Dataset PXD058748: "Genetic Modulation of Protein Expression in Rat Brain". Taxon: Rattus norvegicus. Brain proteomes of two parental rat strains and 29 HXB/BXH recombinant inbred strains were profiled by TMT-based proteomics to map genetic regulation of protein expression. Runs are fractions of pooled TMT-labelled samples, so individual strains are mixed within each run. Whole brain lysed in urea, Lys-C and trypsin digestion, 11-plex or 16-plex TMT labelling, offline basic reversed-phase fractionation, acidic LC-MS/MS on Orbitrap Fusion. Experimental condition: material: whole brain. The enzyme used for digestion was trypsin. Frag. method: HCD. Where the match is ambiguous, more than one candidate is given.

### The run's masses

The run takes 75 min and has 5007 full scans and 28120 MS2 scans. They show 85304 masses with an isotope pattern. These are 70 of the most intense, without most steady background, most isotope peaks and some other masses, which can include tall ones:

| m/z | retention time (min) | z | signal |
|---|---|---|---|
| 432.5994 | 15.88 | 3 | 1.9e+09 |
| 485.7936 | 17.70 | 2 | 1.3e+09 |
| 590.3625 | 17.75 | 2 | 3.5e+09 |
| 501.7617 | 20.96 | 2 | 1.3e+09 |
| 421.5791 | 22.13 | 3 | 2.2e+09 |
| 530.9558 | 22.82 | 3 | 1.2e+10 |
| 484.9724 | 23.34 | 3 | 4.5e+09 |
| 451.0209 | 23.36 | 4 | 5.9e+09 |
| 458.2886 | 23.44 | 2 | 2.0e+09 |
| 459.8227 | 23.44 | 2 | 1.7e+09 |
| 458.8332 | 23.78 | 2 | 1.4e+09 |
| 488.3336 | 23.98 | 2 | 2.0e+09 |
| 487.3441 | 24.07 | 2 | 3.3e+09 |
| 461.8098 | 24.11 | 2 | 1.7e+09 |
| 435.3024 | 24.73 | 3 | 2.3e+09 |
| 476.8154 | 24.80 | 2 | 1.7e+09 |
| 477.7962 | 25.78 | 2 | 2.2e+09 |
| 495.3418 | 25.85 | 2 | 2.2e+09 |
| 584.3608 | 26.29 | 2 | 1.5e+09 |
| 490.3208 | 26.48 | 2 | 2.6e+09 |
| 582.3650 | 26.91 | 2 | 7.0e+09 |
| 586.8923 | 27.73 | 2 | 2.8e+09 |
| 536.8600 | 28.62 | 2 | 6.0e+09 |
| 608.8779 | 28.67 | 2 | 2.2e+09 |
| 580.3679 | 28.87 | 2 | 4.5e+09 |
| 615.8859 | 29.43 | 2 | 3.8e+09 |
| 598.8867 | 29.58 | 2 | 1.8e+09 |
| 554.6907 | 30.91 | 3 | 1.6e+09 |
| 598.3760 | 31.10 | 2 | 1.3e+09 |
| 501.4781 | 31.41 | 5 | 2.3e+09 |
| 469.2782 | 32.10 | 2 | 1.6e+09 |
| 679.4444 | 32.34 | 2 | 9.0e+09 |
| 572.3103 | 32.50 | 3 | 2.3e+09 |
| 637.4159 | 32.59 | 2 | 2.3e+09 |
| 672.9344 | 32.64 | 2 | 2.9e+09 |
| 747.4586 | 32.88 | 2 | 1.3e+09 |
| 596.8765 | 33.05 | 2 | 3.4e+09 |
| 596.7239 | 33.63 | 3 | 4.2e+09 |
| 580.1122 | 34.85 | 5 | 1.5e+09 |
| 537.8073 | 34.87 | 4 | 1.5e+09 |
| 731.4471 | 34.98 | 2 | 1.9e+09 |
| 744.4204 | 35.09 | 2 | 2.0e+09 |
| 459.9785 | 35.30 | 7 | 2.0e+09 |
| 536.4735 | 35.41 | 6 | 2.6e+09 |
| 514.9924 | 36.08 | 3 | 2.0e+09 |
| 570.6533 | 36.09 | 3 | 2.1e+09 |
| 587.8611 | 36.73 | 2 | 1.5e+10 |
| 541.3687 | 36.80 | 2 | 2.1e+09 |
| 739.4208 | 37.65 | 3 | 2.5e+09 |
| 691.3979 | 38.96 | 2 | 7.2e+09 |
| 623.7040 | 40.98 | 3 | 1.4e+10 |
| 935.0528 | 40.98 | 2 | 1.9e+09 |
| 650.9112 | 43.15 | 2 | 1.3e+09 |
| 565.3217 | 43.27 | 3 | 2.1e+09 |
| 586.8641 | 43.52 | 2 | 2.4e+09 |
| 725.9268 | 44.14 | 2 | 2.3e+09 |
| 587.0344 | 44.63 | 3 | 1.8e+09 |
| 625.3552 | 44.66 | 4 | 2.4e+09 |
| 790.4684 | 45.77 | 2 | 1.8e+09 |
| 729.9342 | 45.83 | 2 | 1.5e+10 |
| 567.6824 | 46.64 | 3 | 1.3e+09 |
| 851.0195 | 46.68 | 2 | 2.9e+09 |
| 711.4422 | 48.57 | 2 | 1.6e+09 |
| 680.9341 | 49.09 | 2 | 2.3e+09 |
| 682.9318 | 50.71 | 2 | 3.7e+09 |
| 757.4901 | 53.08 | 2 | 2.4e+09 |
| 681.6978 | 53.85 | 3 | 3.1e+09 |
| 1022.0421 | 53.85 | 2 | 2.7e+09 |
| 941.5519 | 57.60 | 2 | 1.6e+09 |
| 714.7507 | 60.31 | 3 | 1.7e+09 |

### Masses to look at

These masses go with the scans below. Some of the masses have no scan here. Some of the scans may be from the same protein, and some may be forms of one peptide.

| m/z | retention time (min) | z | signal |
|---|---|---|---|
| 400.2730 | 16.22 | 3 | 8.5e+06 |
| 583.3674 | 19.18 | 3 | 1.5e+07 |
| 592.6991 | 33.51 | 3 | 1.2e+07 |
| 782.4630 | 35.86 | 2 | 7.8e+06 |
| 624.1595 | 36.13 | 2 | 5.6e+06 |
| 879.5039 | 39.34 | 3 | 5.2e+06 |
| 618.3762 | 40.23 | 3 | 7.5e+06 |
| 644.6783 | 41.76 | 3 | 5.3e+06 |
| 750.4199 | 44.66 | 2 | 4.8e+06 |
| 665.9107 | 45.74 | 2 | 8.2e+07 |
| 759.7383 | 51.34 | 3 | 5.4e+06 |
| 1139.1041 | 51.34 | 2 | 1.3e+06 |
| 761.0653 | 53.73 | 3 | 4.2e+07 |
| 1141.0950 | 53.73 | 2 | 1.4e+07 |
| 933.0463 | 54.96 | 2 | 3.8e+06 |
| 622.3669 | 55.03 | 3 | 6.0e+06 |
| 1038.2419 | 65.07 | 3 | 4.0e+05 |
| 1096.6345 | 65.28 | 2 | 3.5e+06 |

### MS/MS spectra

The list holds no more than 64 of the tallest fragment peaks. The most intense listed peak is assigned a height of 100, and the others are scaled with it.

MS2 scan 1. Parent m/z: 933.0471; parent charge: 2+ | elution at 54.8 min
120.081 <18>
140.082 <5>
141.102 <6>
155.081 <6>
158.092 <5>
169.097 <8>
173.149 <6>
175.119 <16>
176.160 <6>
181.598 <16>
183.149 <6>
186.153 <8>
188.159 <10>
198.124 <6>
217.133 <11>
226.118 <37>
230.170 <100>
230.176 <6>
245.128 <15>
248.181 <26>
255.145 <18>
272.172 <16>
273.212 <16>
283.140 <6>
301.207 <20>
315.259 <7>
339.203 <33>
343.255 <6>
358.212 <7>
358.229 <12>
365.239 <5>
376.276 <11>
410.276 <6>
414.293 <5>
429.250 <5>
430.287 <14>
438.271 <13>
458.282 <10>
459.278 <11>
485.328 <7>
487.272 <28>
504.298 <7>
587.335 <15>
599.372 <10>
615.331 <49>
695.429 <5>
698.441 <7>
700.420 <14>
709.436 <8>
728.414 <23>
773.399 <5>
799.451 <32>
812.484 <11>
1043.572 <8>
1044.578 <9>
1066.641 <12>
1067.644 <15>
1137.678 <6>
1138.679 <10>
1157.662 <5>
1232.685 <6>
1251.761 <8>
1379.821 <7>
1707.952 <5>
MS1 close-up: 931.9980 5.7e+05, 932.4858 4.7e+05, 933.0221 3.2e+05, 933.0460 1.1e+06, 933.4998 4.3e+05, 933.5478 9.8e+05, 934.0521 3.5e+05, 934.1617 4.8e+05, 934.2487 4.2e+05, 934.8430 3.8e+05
Ion assignments:
175.119 y1
272.172 y2
709.436 y6
1066.641 y9
1137.678 y10
301.207 b1
358.229 b2
487.272 b3
615.331 b4
728.414 b5
799.451 b6
1043.572 b8
158.092 y1-NH3
255.145 y2-NH3
273.212 a1
459.278 a3
587.335 a4
700.420 a5
339.203 internal LPQ
358.212 internal PFL
429.250 internal LAPF
438.271 internal PQLV
120.081 imm(F)
230.170 tag ion
1044.578 b8 isotope
1067.644 y9 isotope
Peptide call: (tmt)-AGEQLAPFLPQLVPR (confidence 99%)
Source protein: Ecm29 proteasome adaptor and scaffold (Ecpas, A0A8I6A123)

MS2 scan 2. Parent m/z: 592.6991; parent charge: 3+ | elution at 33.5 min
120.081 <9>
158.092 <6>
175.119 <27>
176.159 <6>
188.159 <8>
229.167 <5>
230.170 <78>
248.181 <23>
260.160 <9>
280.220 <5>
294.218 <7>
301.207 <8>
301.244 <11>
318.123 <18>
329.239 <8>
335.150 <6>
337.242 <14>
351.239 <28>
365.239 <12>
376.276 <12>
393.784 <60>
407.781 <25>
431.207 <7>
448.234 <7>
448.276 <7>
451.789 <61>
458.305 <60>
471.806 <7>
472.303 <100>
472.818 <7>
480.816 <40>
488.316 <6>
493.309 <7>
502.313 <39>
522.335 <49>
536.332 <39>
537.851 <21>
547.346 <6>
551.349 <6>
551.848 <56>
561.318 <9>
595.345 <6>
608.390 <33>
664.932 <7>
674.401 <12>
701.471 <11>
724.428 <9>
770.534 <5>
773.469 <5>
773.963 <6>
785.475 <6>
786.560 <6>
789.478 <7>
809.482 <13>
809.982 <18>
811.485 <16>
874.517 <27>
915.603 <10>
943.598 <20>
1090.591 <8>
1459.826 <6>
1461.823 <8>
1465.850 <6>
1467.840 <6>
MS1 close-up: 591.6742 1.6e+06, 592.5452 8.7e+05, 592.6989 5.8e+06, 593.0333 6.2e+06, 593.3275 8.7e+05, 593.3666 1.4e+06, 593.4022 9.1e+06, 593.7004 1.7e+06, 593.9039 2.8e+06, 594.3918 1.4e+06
Ion assignments:
175.119 y1
335.150 y2
448.234 y3
561.318 y4
674.401 y5
773.469 y6
874.517 y7
1090.591 y9
724.428 y10++
329.239 b1
451.789 b4++
502.313 b5++
551.848 b6++
608.390 b7++
664.932 b8++
158.092 y1-NH3
318.123 y2-NH3
431.207 y3-NH3
493.309 b5-H2O++
301.244 a1
230.170 tag ion
Peptide call: (tmt)-VK(tmt)TDTVIILC(cam)R (confidence 99%)
Source protein: Calcyclin-binding protein (Cacybp, Q6AYK6)

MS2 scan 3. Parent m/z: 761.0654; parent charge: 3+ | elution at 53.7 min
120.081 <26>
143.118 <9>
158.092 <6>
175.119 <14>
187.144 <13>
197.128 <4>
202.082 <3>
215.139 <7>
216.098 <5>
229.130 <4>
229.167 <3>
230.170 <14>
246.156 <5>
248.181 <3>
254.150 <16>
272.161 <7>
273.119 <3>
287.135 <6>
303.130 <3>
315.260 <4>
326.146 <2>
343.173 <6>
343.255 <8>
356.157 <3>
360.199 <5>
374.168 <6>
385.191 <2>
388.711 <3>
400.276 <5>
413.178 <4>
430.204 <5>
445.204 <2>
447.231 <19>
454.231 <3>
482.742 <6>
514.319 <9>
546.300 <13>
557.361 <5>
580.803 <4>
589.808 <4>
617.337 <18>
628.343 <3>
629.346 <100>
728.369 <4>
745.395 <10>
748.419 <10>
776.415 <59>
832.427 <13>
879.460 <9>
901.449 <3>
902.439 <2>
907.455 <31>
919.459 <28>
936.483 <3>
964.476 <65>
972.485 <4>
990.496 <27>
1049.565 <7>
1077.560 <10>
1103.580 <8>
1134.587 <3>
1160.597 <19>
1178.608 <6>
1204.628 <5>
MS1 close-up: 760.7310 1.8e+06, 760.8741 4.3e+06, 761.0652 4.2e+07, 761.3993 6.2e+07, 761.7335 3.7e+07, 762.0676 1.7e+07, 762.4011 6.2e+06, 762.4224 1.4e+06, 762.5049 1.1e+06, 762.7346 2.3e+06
Ion assignments:
175.119 y1
246.156 y2
360.199 y3
447.231 y4
546.300 y5
617.337 y6
745.395 y7
832.427 y8
919.459 y9
990.496 y10
1103.580 y11
1204.628 y12
343.255 b1
400.276 b2
514.319 b3
629.346 b4
776.415 b5
907.455 b6
964.476 b7
1077.560 b8
1178.608 b9
158.092 y1-NH3
229.130 y2-NH3
343.173 y3-NH3
430.204 y4-NH3
728.369 y7-NH3
901.449 y9-H2O
902.439 y9-NH3
972.485 y10-H2O
1160.597 b9-H2O
315.260 a1
748.419 a5
879.460 a6
936.483 a7
1049.565 a8
187.144 internal LT-CO
197.128 internal LT-H2O
202.082 internal SN
215.139 internal LT
216.098 internal SQ
254.150 internal GLT-H2O
272.161 internal GLT
273.119 internal SNA
287.135 internal SQA
303.130 internal SSQ
374.168 internal ASSQ
120.081 imm(F)
230.170 tag ion
Peptide call: (tmt)-LGNDFMGLTLASSQAVSNAR (confidence 99%)
Source protein: Glyoxalase domain-containing protein 4 (Glod4, Q5I0D1)

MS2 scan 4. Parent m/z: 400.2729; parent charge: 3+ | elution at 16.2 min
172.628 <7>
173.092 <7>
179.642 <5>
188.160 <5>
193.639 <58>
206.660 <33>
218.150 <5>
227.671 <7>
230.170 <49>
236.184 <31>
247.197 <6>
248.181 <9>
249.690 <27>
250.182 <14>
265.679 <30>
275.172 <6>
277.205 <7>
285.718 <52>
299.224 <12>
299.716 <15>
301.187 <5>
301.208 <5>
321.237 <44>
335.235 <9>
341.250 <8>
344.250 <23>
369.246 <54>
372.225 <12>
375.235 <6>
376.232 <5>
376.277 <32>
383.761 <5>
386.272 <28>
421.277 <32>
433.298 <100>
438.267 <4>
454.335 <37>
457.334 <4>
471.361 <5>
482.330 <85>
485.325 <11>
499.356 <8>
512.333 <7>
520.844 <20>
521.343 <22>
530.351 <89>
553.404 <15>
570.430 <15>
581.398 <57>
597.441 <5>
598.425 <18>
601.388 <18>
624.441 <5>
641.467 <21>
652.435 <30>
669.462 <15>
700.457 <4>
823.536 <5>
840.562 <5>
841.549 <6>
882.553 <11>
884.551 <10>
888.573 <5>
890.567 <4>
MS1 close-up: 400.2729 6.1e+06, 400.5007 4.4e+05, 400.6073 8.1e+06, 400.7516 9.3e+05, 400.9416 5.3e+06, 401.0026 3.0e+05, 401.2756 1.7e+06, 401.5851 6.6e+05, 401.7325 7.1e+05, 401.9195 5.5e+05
Ion assignments: nothing assigned
Peptide call: no confident match

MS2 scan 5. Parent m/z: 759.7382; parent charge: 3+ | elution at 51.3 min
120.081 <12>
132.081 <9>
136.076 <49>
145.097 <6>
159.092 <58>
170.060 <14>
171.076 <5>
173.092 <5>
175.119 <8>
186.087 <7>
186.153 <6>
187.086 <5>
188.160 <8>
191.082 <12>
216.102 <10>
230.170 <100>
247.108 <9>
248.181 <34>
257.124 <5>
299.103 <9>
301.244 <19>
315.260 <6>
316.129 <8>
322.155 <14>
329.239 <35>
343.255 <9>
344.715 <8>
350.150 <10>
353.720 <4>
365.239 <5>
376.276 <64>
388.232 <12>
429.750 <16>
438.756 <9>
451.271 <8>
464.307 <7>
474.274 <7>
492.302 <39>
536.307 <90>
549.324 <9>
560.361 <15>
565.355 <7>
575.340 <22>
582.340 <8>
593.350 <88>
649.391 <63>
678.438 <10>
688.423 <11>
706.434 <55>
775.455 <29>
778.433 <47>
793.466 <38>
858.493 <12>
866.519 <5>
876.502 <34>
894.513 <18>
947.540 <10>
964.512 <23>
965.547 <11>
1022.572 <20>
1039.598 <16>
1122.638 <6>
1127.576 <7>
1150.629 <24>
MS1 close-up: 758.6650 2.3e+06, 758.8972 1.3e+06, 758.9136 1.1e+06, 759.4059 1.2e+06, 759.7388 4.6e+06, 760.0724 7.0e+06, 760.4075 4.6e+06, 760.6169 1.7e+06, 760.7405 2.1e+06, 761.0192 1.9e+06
Ion assignments:
376.276 y1
536.307 y2
649.391 y3
778.433 y4
964.512 y5
1127.576 y6
329.239 b1
492.302 b2
593.350 b3
706.434 b4
793.466 b5
894.513 b6
965.547 b7
1022.572 b8
1150.629 b9
575.340 b3-H2O
688.423 b4-H2O
775.455 b5-H2O
876.502 b6-H2O
947.540 b7-H2O
301.244 a1
464.307 a2
565.355 a3
678.438 a4
866.519 a6
1122.638 a9
145.097 internal TA-CO
173.092 internal TA
186.087 internal GQ
257.124 internal AGQ
316.129 internal WE
322.155 internal YW-CO
350.150 internal YW
136.076 imm(Y)
159.092 imm(W)
230.170 tag ion
Peptide call: (tmt)-VYTLSTAGQYWELC(cam)K(tmt) (confidence 99%)
Source protein: Tectonin beta-propeller repeat-containing protein 1 (Tecpr1, Q3ZBA0)

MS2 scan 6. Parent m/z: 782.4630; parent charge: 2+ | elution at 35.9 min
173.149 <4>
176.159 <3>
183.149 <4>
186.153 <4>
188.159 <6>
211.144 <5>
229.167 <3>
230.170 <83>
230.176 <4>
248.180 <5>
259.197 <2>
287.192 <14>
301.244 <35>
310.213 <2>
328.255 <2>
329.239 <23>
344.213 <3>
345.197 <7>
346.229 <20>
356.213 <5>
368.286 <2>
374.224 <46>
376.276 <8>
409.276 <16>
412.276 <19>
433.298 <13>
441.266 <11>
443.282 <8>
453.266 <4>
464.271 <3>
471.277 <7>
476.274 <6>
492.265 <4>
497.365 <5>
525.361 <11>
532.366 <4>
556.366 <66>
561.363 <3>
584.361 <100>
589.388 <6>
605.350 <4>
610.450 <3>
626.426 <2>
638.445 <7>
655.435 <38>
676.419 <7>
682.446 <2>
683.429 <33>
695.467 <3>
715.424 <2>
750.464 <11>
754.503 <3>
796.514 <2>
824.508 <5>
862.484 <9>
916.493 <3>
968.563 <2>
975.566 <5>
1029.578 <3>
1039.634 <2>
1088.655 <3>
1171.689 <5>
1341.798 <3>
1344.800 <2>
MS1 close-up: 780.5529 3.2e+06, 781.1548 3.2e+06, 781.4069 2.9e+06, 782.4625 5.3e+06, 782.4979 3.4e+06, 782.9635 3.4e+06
Ion assignments:
376.276 y1
433.298 y2
532.366 y3
589.388 y4
676.419 y5
862.484 y7
975.566 y8
1088.655 y9
329.239 b1
476.274 b2
1171.689 y10-CH4SO
412.276 b2-CH4SO
525.361 b3-CH4SO
638.445 b4-CH4SO
695.467 b5-CH4SO
824.508 b6-CH4SO
968.563 b8-CH4SO
301.244 a1
561.363 a3
750.464 p-CH4SO++
230.170 tag ion
Peptide call: (tmt)-VM(ox)LLGESGVGK(tmt) (confidence 99%)
Source protein: GTP-binding protein REM 2 (Rem2, Q9WTY2)

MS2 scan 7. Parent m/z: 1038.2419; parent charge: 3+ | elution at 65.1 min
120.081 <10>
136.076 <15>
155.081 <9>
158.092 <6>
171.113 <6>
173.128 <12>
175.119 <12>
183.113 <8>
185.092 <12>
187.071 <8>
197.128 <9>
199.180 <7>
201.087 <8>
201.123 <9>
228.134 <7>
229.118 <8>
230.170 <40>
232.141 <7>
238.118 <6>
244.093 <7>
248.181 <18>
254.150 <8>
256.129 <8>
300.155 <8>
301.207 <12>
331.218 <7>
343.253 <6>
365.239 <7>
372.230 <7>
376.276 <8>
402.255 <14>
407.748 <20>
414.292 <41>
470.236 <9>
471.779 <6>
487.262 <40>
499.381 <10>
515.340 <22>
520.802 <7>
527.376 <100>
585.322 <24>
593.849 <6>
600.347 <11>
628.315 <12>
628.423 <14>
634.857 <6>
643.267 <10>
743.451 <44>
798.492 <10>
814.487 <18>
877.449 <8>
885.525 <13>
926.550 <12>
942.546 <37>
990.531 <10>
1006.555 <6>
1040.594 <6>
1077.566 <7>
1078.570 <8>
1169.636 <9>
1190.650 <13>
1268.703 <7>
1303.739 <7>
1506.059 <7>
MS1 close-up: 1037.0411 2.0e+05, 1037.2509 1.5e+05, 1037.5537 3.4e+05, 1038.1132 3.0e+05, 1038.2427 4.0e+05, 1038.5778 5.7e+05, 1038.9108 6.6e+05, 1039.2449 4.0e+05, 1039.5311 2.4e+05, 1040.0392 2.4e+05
Ion assignments:
175.119 y1
232.141 y2
487.262 y5
600.347 y6
877.449 y8
990.531 y9
1077.566 y10
1190.650 y11
1303.739 y12
301.207 b1
414.292 b2
527.376 b3
798.492 b6
926.550 b7
1040.594 b8
1169.636 b9
1268.703 b10
158.092 y1-NH3
470.236 y5-NH3
499.381 a3
171.113 internal LG
173.128 internal LS-CO
183.113 internal LS-H2O
185.092 internal PS
187.071 internal GE
201.123 internal LS
228.134 internal LN
229.118 internal EV
238.118 internal PSA-H2O
244.093 internal NE
256.129 internal PSA
300.155 internal ELG
643.267 internal PSSQNE
136.076 imm(Y)
230.170 tag ion
1078.570 y10 isotope
Peptide call: (tmt)-ALIPSSQNEVELGELLLSLNYLPSAGR (confidence 99%)
Source protein: Synaptotagmin-17 (Syt17, Q62807)

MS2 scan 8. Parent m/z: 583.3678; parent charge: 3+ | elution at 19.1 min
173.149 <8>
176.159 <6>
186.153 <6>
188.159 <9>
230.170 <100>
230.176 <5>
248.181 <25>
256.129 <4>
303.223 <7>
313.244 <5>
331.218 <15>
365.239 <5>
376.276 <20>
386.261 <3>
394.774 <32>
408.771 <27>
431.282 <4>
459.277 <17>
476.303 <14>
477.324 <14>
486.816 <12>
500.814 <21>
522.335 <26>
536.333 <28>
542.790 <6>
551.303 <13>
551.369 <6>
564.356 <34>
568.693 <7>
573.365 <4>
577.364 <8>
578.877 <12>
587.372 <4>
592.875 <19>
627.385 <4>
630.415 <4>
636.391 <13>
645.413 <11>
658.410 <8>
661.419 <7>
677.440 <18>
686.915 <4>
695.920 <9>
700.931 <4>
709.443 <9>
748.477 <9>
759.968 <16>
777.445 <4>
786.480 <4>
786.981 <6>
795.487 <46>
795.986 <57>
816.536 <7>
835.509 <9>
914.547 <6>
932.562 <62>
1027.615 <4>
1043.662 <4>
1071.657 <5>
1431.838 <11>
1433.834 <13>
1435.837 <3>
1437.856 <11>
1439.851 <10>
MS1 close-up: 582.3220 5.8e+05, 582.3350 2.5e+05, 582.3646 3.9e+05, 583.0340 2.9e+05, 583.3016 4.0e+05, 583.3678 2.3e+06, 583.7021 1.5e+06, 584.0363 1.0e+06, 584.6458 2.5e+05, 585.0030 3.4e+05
Ion assignments:
376.276 y1
477.324 y2
564.356 y3
677.440 y4
748.477 y5
835.509 y6
932.562 y7
645.413 y8++
709.443 y9++
331.218 b1
459.277 b2
816.536 b3
408.771 b3++
500.814 b5++
1071.657 b6
536.333 b6++
592.875 b7++
636.391 b8++
686.915 b9++
914.547 y7-H2O
700.931 y9-NH3++
627.385 b8-H2O++
303.223 a1
431.282 a2
1043.662 a6
577.364 p-H2O+++
256.129 internal PSA
230.170 tag ion
Peptide call: (tmt)-TQK(tmt)PSALSTK(tmt) (confidence 99%)
Source protein: SAM and SH3 domain containing 1 (Sash1, A0A8I6GLI1)

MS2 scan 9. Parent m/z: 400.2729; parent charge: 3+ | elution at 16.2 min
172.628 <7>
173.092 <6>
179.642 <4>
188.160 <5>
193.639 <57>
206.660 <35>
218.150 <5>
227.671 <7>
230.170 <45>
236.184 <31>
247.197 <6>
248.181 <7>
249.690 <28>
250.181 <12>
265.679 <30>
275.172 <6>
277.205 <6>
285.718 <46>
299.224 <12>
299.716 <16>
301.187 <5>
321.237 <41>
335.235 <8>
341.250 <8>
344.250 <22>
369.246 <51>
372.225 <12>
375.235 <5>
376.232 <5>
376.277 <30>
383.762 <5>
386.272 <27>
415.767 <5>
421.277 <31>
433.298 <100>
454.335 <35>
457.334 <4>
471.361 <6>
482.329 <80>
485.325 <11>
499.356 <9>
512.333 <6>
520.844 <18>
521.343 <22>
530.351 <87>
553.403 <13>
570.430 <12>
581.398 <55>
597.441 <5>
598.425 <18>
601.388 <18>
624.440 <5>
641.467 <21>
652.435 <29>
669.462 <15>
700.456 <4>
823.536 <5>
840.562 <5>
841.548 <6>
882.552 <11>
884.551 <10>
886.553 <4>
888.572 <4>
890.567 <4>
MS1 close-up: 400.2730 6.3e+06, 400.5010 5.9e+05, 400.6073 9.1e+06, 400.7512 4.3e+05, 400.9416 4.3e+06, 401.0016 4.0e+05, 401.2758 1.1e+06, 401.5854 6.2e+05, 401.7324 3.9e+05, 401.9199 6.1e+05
Ion assignments: nothing assigned
Peptide call: unassigned

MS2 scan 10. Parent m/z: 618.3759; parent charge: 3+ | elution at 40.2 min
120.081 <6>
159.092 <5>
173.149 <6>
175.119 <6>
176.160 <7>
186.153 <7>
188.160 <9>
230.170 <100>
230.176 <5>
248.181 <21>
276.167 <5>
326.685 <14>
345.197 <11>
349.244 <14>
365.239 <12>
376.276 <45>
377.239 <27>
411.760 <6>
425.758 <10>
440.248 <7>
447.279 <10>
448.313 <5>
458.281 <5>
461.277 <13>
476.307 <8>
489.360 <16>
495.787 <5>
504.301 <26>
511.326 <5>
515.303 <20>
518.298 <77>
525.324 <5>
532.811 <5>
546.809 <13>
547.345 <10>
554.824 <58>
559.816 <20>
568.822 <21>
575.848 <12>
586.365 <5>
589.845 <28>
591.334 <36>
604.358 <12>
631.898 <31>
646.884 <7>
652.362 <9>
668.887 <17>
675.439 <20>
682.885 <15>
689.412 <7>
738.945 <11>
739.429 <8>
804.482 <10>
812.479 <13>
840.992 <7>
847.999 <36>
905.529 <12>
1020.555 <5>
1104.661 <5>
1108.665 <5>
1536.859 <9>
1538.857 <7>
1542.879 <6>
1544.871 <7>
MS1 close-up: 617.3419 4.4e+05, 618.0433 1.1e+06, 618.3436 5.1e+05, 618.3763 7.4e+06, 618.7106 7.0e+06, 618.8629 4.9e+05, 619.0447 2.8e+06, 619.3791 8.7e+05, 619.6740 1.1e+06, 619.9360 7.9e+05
Ion assignments:
376.276 y1
489.360 y2
675.439 y3
804.482 y4
905.529 y5
631.898 y6++
689.412 y7++
738.945 y8++
377.239 b1
476.307 b2
591.334 b3
525.324 b5++
589.845 b6++
682.885 b7++
739.429 b8++
349.244 a1
448.313 a2
120.081 imm(F)
159.092 imm(W)
230.170 tag ion
Peptide call: (tmt)-FVDK(tmt)TEWIK(tmt) (confidence 99%)
Source protein: Ecm29 proteasome adaptor and scaffold (Ecpas, A0A8I6A123)

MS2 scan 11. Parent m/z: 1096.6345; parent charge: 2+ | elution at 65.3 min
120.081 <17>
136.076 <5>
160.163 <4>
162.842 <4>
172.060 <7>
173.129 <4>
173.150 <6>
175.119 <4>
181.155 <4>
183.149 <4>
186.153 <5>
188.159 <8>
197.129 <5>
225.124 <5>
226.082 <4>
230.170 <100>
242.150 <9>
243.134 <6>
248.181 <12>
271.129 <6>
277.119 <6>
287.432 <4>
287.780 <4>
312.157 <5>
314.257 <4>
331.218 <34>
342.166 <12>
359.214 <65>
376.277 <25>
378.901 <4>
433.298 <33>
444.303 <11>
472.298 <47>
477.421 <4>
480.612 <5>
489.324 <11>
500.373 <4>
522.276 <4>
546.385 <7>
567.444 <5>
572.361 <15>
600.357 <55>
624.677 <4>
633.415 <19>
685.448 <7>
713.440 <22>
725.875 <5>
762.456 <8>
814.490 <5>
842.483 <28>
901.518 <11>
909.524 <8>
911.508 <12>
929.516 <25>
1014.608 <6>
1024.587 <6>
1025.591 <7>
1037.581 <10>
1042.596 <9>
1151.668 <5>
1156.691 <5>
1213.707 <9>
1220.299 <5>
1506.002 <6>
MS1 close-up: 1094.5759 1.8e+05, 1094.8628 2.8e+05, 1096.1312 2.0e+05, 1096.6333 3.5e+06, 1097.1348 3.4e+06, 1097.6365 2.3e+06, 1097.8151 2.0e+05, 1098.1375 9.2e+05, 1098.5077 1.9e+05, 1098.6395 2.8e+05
Ion assignments:
376.277 y1
433.298 y2
546.385 y3
633.415 y4
762.456 y5
909.524 y6
1037.581 y8
359.214 b1
472.298 b2
600.357 b3
713.440 b4
842.483 b5
929.516 b6
1042.596 b7
911.508 b6-H2O
1024.587 b7-H2O
331.218 a1
444.303 a2
572.361 a3
685.448 a4
814.490 a5
901.518 a6
1014.608 a7
225.124 internal LE-H2O
242.150 internal LQ
243.134 internal LE
277.119 internal FE
120.081 imm(F)
230.170 tag ion
1025.591 b7-H2O isotope
Peptide call: (tmt)-ELQLESLLGAFESLGK(tmt) (confidence 99%)
Source protein: Ecm29 proteasome adaptor and scaffold (Ecpas, A0A8I6A123)

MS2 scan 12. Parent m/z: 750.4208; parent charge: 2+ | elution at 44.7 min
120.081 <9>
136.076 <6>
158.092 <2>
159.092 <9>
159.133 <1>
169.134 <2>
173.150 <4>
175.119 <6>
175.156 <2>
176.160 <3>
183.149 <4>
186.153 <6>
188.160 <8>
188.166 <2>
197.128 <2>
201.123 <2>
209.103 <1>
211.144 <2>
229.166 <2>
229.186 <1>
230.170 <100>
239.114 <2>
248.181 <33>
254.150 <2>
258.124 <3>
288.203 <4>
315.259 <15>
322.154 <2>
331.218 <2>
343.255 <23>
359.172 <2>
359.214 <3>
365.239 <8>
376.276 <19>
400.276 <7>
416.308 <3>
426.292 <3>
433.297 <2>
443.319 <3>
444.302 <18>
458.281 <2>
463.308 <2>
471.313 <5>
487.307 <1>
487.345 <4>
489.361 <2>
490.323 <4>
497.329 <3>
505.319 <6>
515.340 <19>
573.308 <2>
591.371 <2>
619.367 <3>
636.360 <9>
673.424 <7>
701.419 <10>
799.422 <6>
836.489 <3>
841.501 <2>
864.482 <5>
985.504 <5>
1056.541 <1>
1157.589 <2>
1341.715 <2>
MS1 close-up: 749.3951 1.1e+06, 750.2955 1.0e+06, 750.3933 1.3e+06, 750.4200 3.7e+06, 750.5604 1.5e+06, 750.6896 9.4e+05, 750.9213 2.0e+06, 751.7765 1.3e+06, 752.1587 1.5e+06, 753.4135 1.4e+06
Ion assignments:
376.276 y1
505.319 y2
636.360 y3
799.422 y4
985.504 y5
1056.541 y6
1157.589 y7
343.255 b1
444.302 b2
515.340 b3
701.419 b4
864.482 b5
487.307 y2-H2O
426.292 b2-H2O
497.329 b3-H2O
315.259 a1
416.308 a2
487.345 a3
673.424 a4
836.489 a5
359.172 internal TAW
136.076 imm(Y)
159.092 imm(W)
230.170 tag ion
Peptide call: (tmt)-LTAWYMEK(tmt) (confidence 99%)
Source protein: Ecm29 proteasome adaptor and scaffold (Ecpas, A0A8I6A123)

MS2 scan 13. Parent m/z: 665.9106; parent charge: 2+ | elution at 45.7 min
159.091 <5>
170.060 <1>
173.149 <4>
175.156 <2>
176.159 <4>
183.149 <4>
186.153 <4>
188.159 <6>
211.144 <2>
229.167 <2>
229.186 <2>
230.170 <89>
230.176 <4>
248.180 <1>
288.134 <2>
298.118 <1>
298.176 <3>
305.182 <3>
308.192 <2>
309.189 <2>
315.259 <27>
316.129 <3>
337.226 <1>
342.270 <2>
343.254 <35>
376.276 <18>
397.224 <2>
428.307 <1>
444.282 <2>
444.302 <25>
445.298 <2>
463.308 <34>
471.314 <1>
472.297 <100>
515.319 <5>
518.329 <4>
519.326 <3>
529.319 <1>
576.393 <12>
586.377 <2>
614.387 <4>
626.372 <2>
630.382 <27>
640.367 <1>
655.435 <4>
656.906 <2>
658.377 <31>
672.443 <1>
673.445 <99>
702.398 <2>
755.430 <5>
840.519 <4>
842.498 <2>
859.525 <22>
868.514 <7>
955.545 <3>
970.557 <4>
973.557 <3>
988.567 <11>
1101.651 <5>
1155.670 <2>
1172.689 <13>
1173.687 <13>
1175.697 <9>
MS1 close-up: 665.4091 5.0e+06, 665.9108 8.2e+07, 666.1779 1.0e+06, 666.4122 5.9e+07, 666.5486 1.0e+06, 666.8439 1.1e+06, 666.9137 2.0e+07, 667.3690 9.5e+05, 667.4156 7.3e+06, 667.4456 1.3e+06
Ion assignments:
376.276 y1
463.308 y2
576.393 y3
673.445 y4
337.226 y4++
859.525 y5
988.567 y6
343.254 b1
472.297 b2
658.377 b3
755.430 b4
868.514 b5
955.545 b6
445.298 y2-H2O
655.435 y4-H2O
842.498 y5-NH3
970.557 y6-H2O
640.367 b3-H2O
315.259 a1
444.302 a2
630.382 a3
840.519 a5
656.906 p-H2O++
183.149 internal PL-CO
211.144 internal PL
288.134 internal EW-CO
298.118 internal EW-H2O
298.176 internal PLS
316.129 internal EW
397.224 internal WPL
159.091 imm(W)
230.170 tag ion
Peptide call: (tmt)-LEWPLSK(tmt) (confidence 99%)
Source protein: Glyoxalase domain-containing protein 4 (Glod4, Q5I0D1)

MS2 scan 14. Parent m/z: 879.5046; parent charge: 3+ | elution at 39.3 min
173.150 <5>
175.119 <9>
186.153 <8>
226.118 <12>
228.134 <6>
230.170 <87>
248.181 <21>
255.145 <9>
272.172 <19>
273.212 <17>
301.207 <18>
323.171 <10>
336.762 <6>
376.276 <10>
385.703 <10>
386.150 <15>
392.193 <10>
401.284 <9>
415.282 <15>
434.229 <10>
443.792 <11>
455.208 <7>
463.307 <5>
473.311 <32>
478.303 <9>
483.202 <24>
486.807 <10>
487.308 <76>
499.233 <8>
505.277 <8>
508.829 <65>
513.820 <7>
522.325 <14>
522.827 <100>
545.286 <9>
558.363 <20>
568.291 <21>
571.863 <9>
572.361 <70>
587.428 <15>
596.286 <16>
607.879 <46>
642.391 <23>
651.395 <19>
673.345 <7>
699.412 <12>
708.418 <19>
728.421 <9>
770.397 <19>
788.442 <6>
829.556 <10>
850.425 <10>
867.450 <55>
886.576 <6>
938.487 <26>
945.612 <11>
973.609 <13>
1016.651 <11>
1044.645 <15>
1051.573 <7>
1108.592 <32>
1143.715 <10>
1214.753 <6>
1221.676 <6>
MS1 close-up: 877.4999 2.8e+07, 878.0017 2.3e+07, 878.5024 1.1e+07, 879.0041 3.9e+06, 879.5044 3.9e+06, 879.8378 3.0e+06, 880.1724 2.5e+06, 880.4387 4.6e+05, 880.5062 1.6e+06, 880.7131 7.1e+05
Ion assignments:
175.119 y1
272.172 y2
545.286 y4
673.345 y5
770.397 y6
385.703 y6++
867.450 y7
434.229 y7++
938.487 y8
1051.573 y9
1108.592 y10
1221.676 y11
587.428 b1
829.556 b3
415.282 b3++
886.576 b4
443.792 b4++
973.609 b5
487.308 b5++
1044.645 b6
522.827 b6++
1143.715 b7
572.361 b7++
1214.753 b8
607.879 b8++
651.395 b9++
708.418 b10++
255.145 y2-NH3
850.425 y7-NH3
478.303 b5-H2O++
513.820 b6-H2O++
642.391 b9-H2O++
699.412 b10-H2O++
945.612 a5
1016.651 a6
226.118 internal PQ
228.134 internal NL
323.171 internal PPQ
386.150 internal PQC(cam)
483.202 internal PPQC(cam)
499.233 internal PQC(cam)I
596.286 internal PPQC(cam)I
230.170 tag ion
Peptide call: (tmt)-K(tmt)LEGSAVASNLGIAPPQC(cam)IPR (confidence 99%)
Source protein: SAM and SH3 domain containing 1 (Sash1, A0A8I6GLI1)

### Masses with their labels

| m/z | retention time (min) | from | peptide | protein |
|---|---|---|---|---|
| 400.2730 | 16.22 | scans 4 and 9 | unlabelled | - |
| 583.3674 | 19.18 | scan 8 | (tmt)-TQK(tmt)PSALSTK(tmt) | Sash1 |
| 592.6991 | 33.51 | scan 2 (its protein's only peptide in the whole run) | (tmt)-VK(tmt)TDTVIILC(cam)R | Cacybp (rests on one peptide) |
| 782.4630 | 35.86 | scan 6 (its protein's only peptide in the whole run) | (tmt)-VM(ox)LLGESGVGK(tmt) | Rem2 (rests on one peptide) |
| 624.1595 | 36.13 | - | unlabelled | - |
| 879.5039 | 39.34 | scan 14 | (tmt)-K(tmt)LEGSAVASNLGIAPPQC(cam)IPR | Sash1 |
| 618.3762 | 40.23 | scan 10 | (tmt)-FVDK(tmt)TEWIK(tmt) | Ecpas |
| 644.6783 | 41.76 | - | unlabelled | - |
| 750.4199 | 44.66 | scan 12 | (tmt)-LTAWYMEK(tmt) | Ecpas |
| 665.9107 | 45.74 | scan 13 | (tmt)-LEWPLSK(tmt) | Glod4 |
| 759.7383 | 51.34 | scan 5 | (tmt)-VYTLSTAGQYWELC(cam)K(tmt) | Tecpr1 |
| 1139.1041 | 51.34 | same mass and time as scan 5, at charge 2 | (tmt)-VYTLSTAGQYWELC(cam)K(tmt) | Tecpr1 |
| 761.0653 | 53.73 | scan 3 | (tmt)-LGNDFMGLTLASSQAVSNAR | Glod4 |
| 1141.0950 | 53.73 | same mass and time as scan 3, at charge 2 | (tmt)-LGNDFMGLTLASSQAVSNAR | Glod4 |
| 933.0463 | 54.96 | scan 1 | (tmt)-AGEQLAPFLPQLVPR | Ecpas |
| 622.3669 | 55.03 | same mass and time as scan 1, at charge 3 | (tmt)-AGEQLAPFLPQLVPR | Ecpas |
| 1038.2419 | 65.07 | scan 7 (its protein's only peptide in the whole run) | (tmt)-ALIPSSQNEVELGELLLSLNYLPSAGR | Syt17 (rests on one peptide) |
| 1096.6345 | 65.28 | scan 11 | (tmt)-ELQLESLLGAFESLGK(tmt) | Ecpas |

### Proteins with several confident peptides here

- Scans 1, 10, 11 and 12: 4 peptides of Ecm29 proteasome adaptor and scaffold (Ecpas, A0A8I6A123). These scans cover residues 730-738, 1151-1165, 1482-1489 and 1725-1740 of its 1884 residues.
- Scans 3 and 13: 2 peptides of Glyoxalase domain-containing protein 4 (Glod4, Q5I0D1). These scans cover residues 82-101 and 103-109 of its 298 residues.
- Scans 8 and 14: 2 peptides of SAM and SH3 domain containing 1 (Sash1, A0A8I6GLI1). These scans cover residues 898-907 and 1068-1088 of its 1397 residues.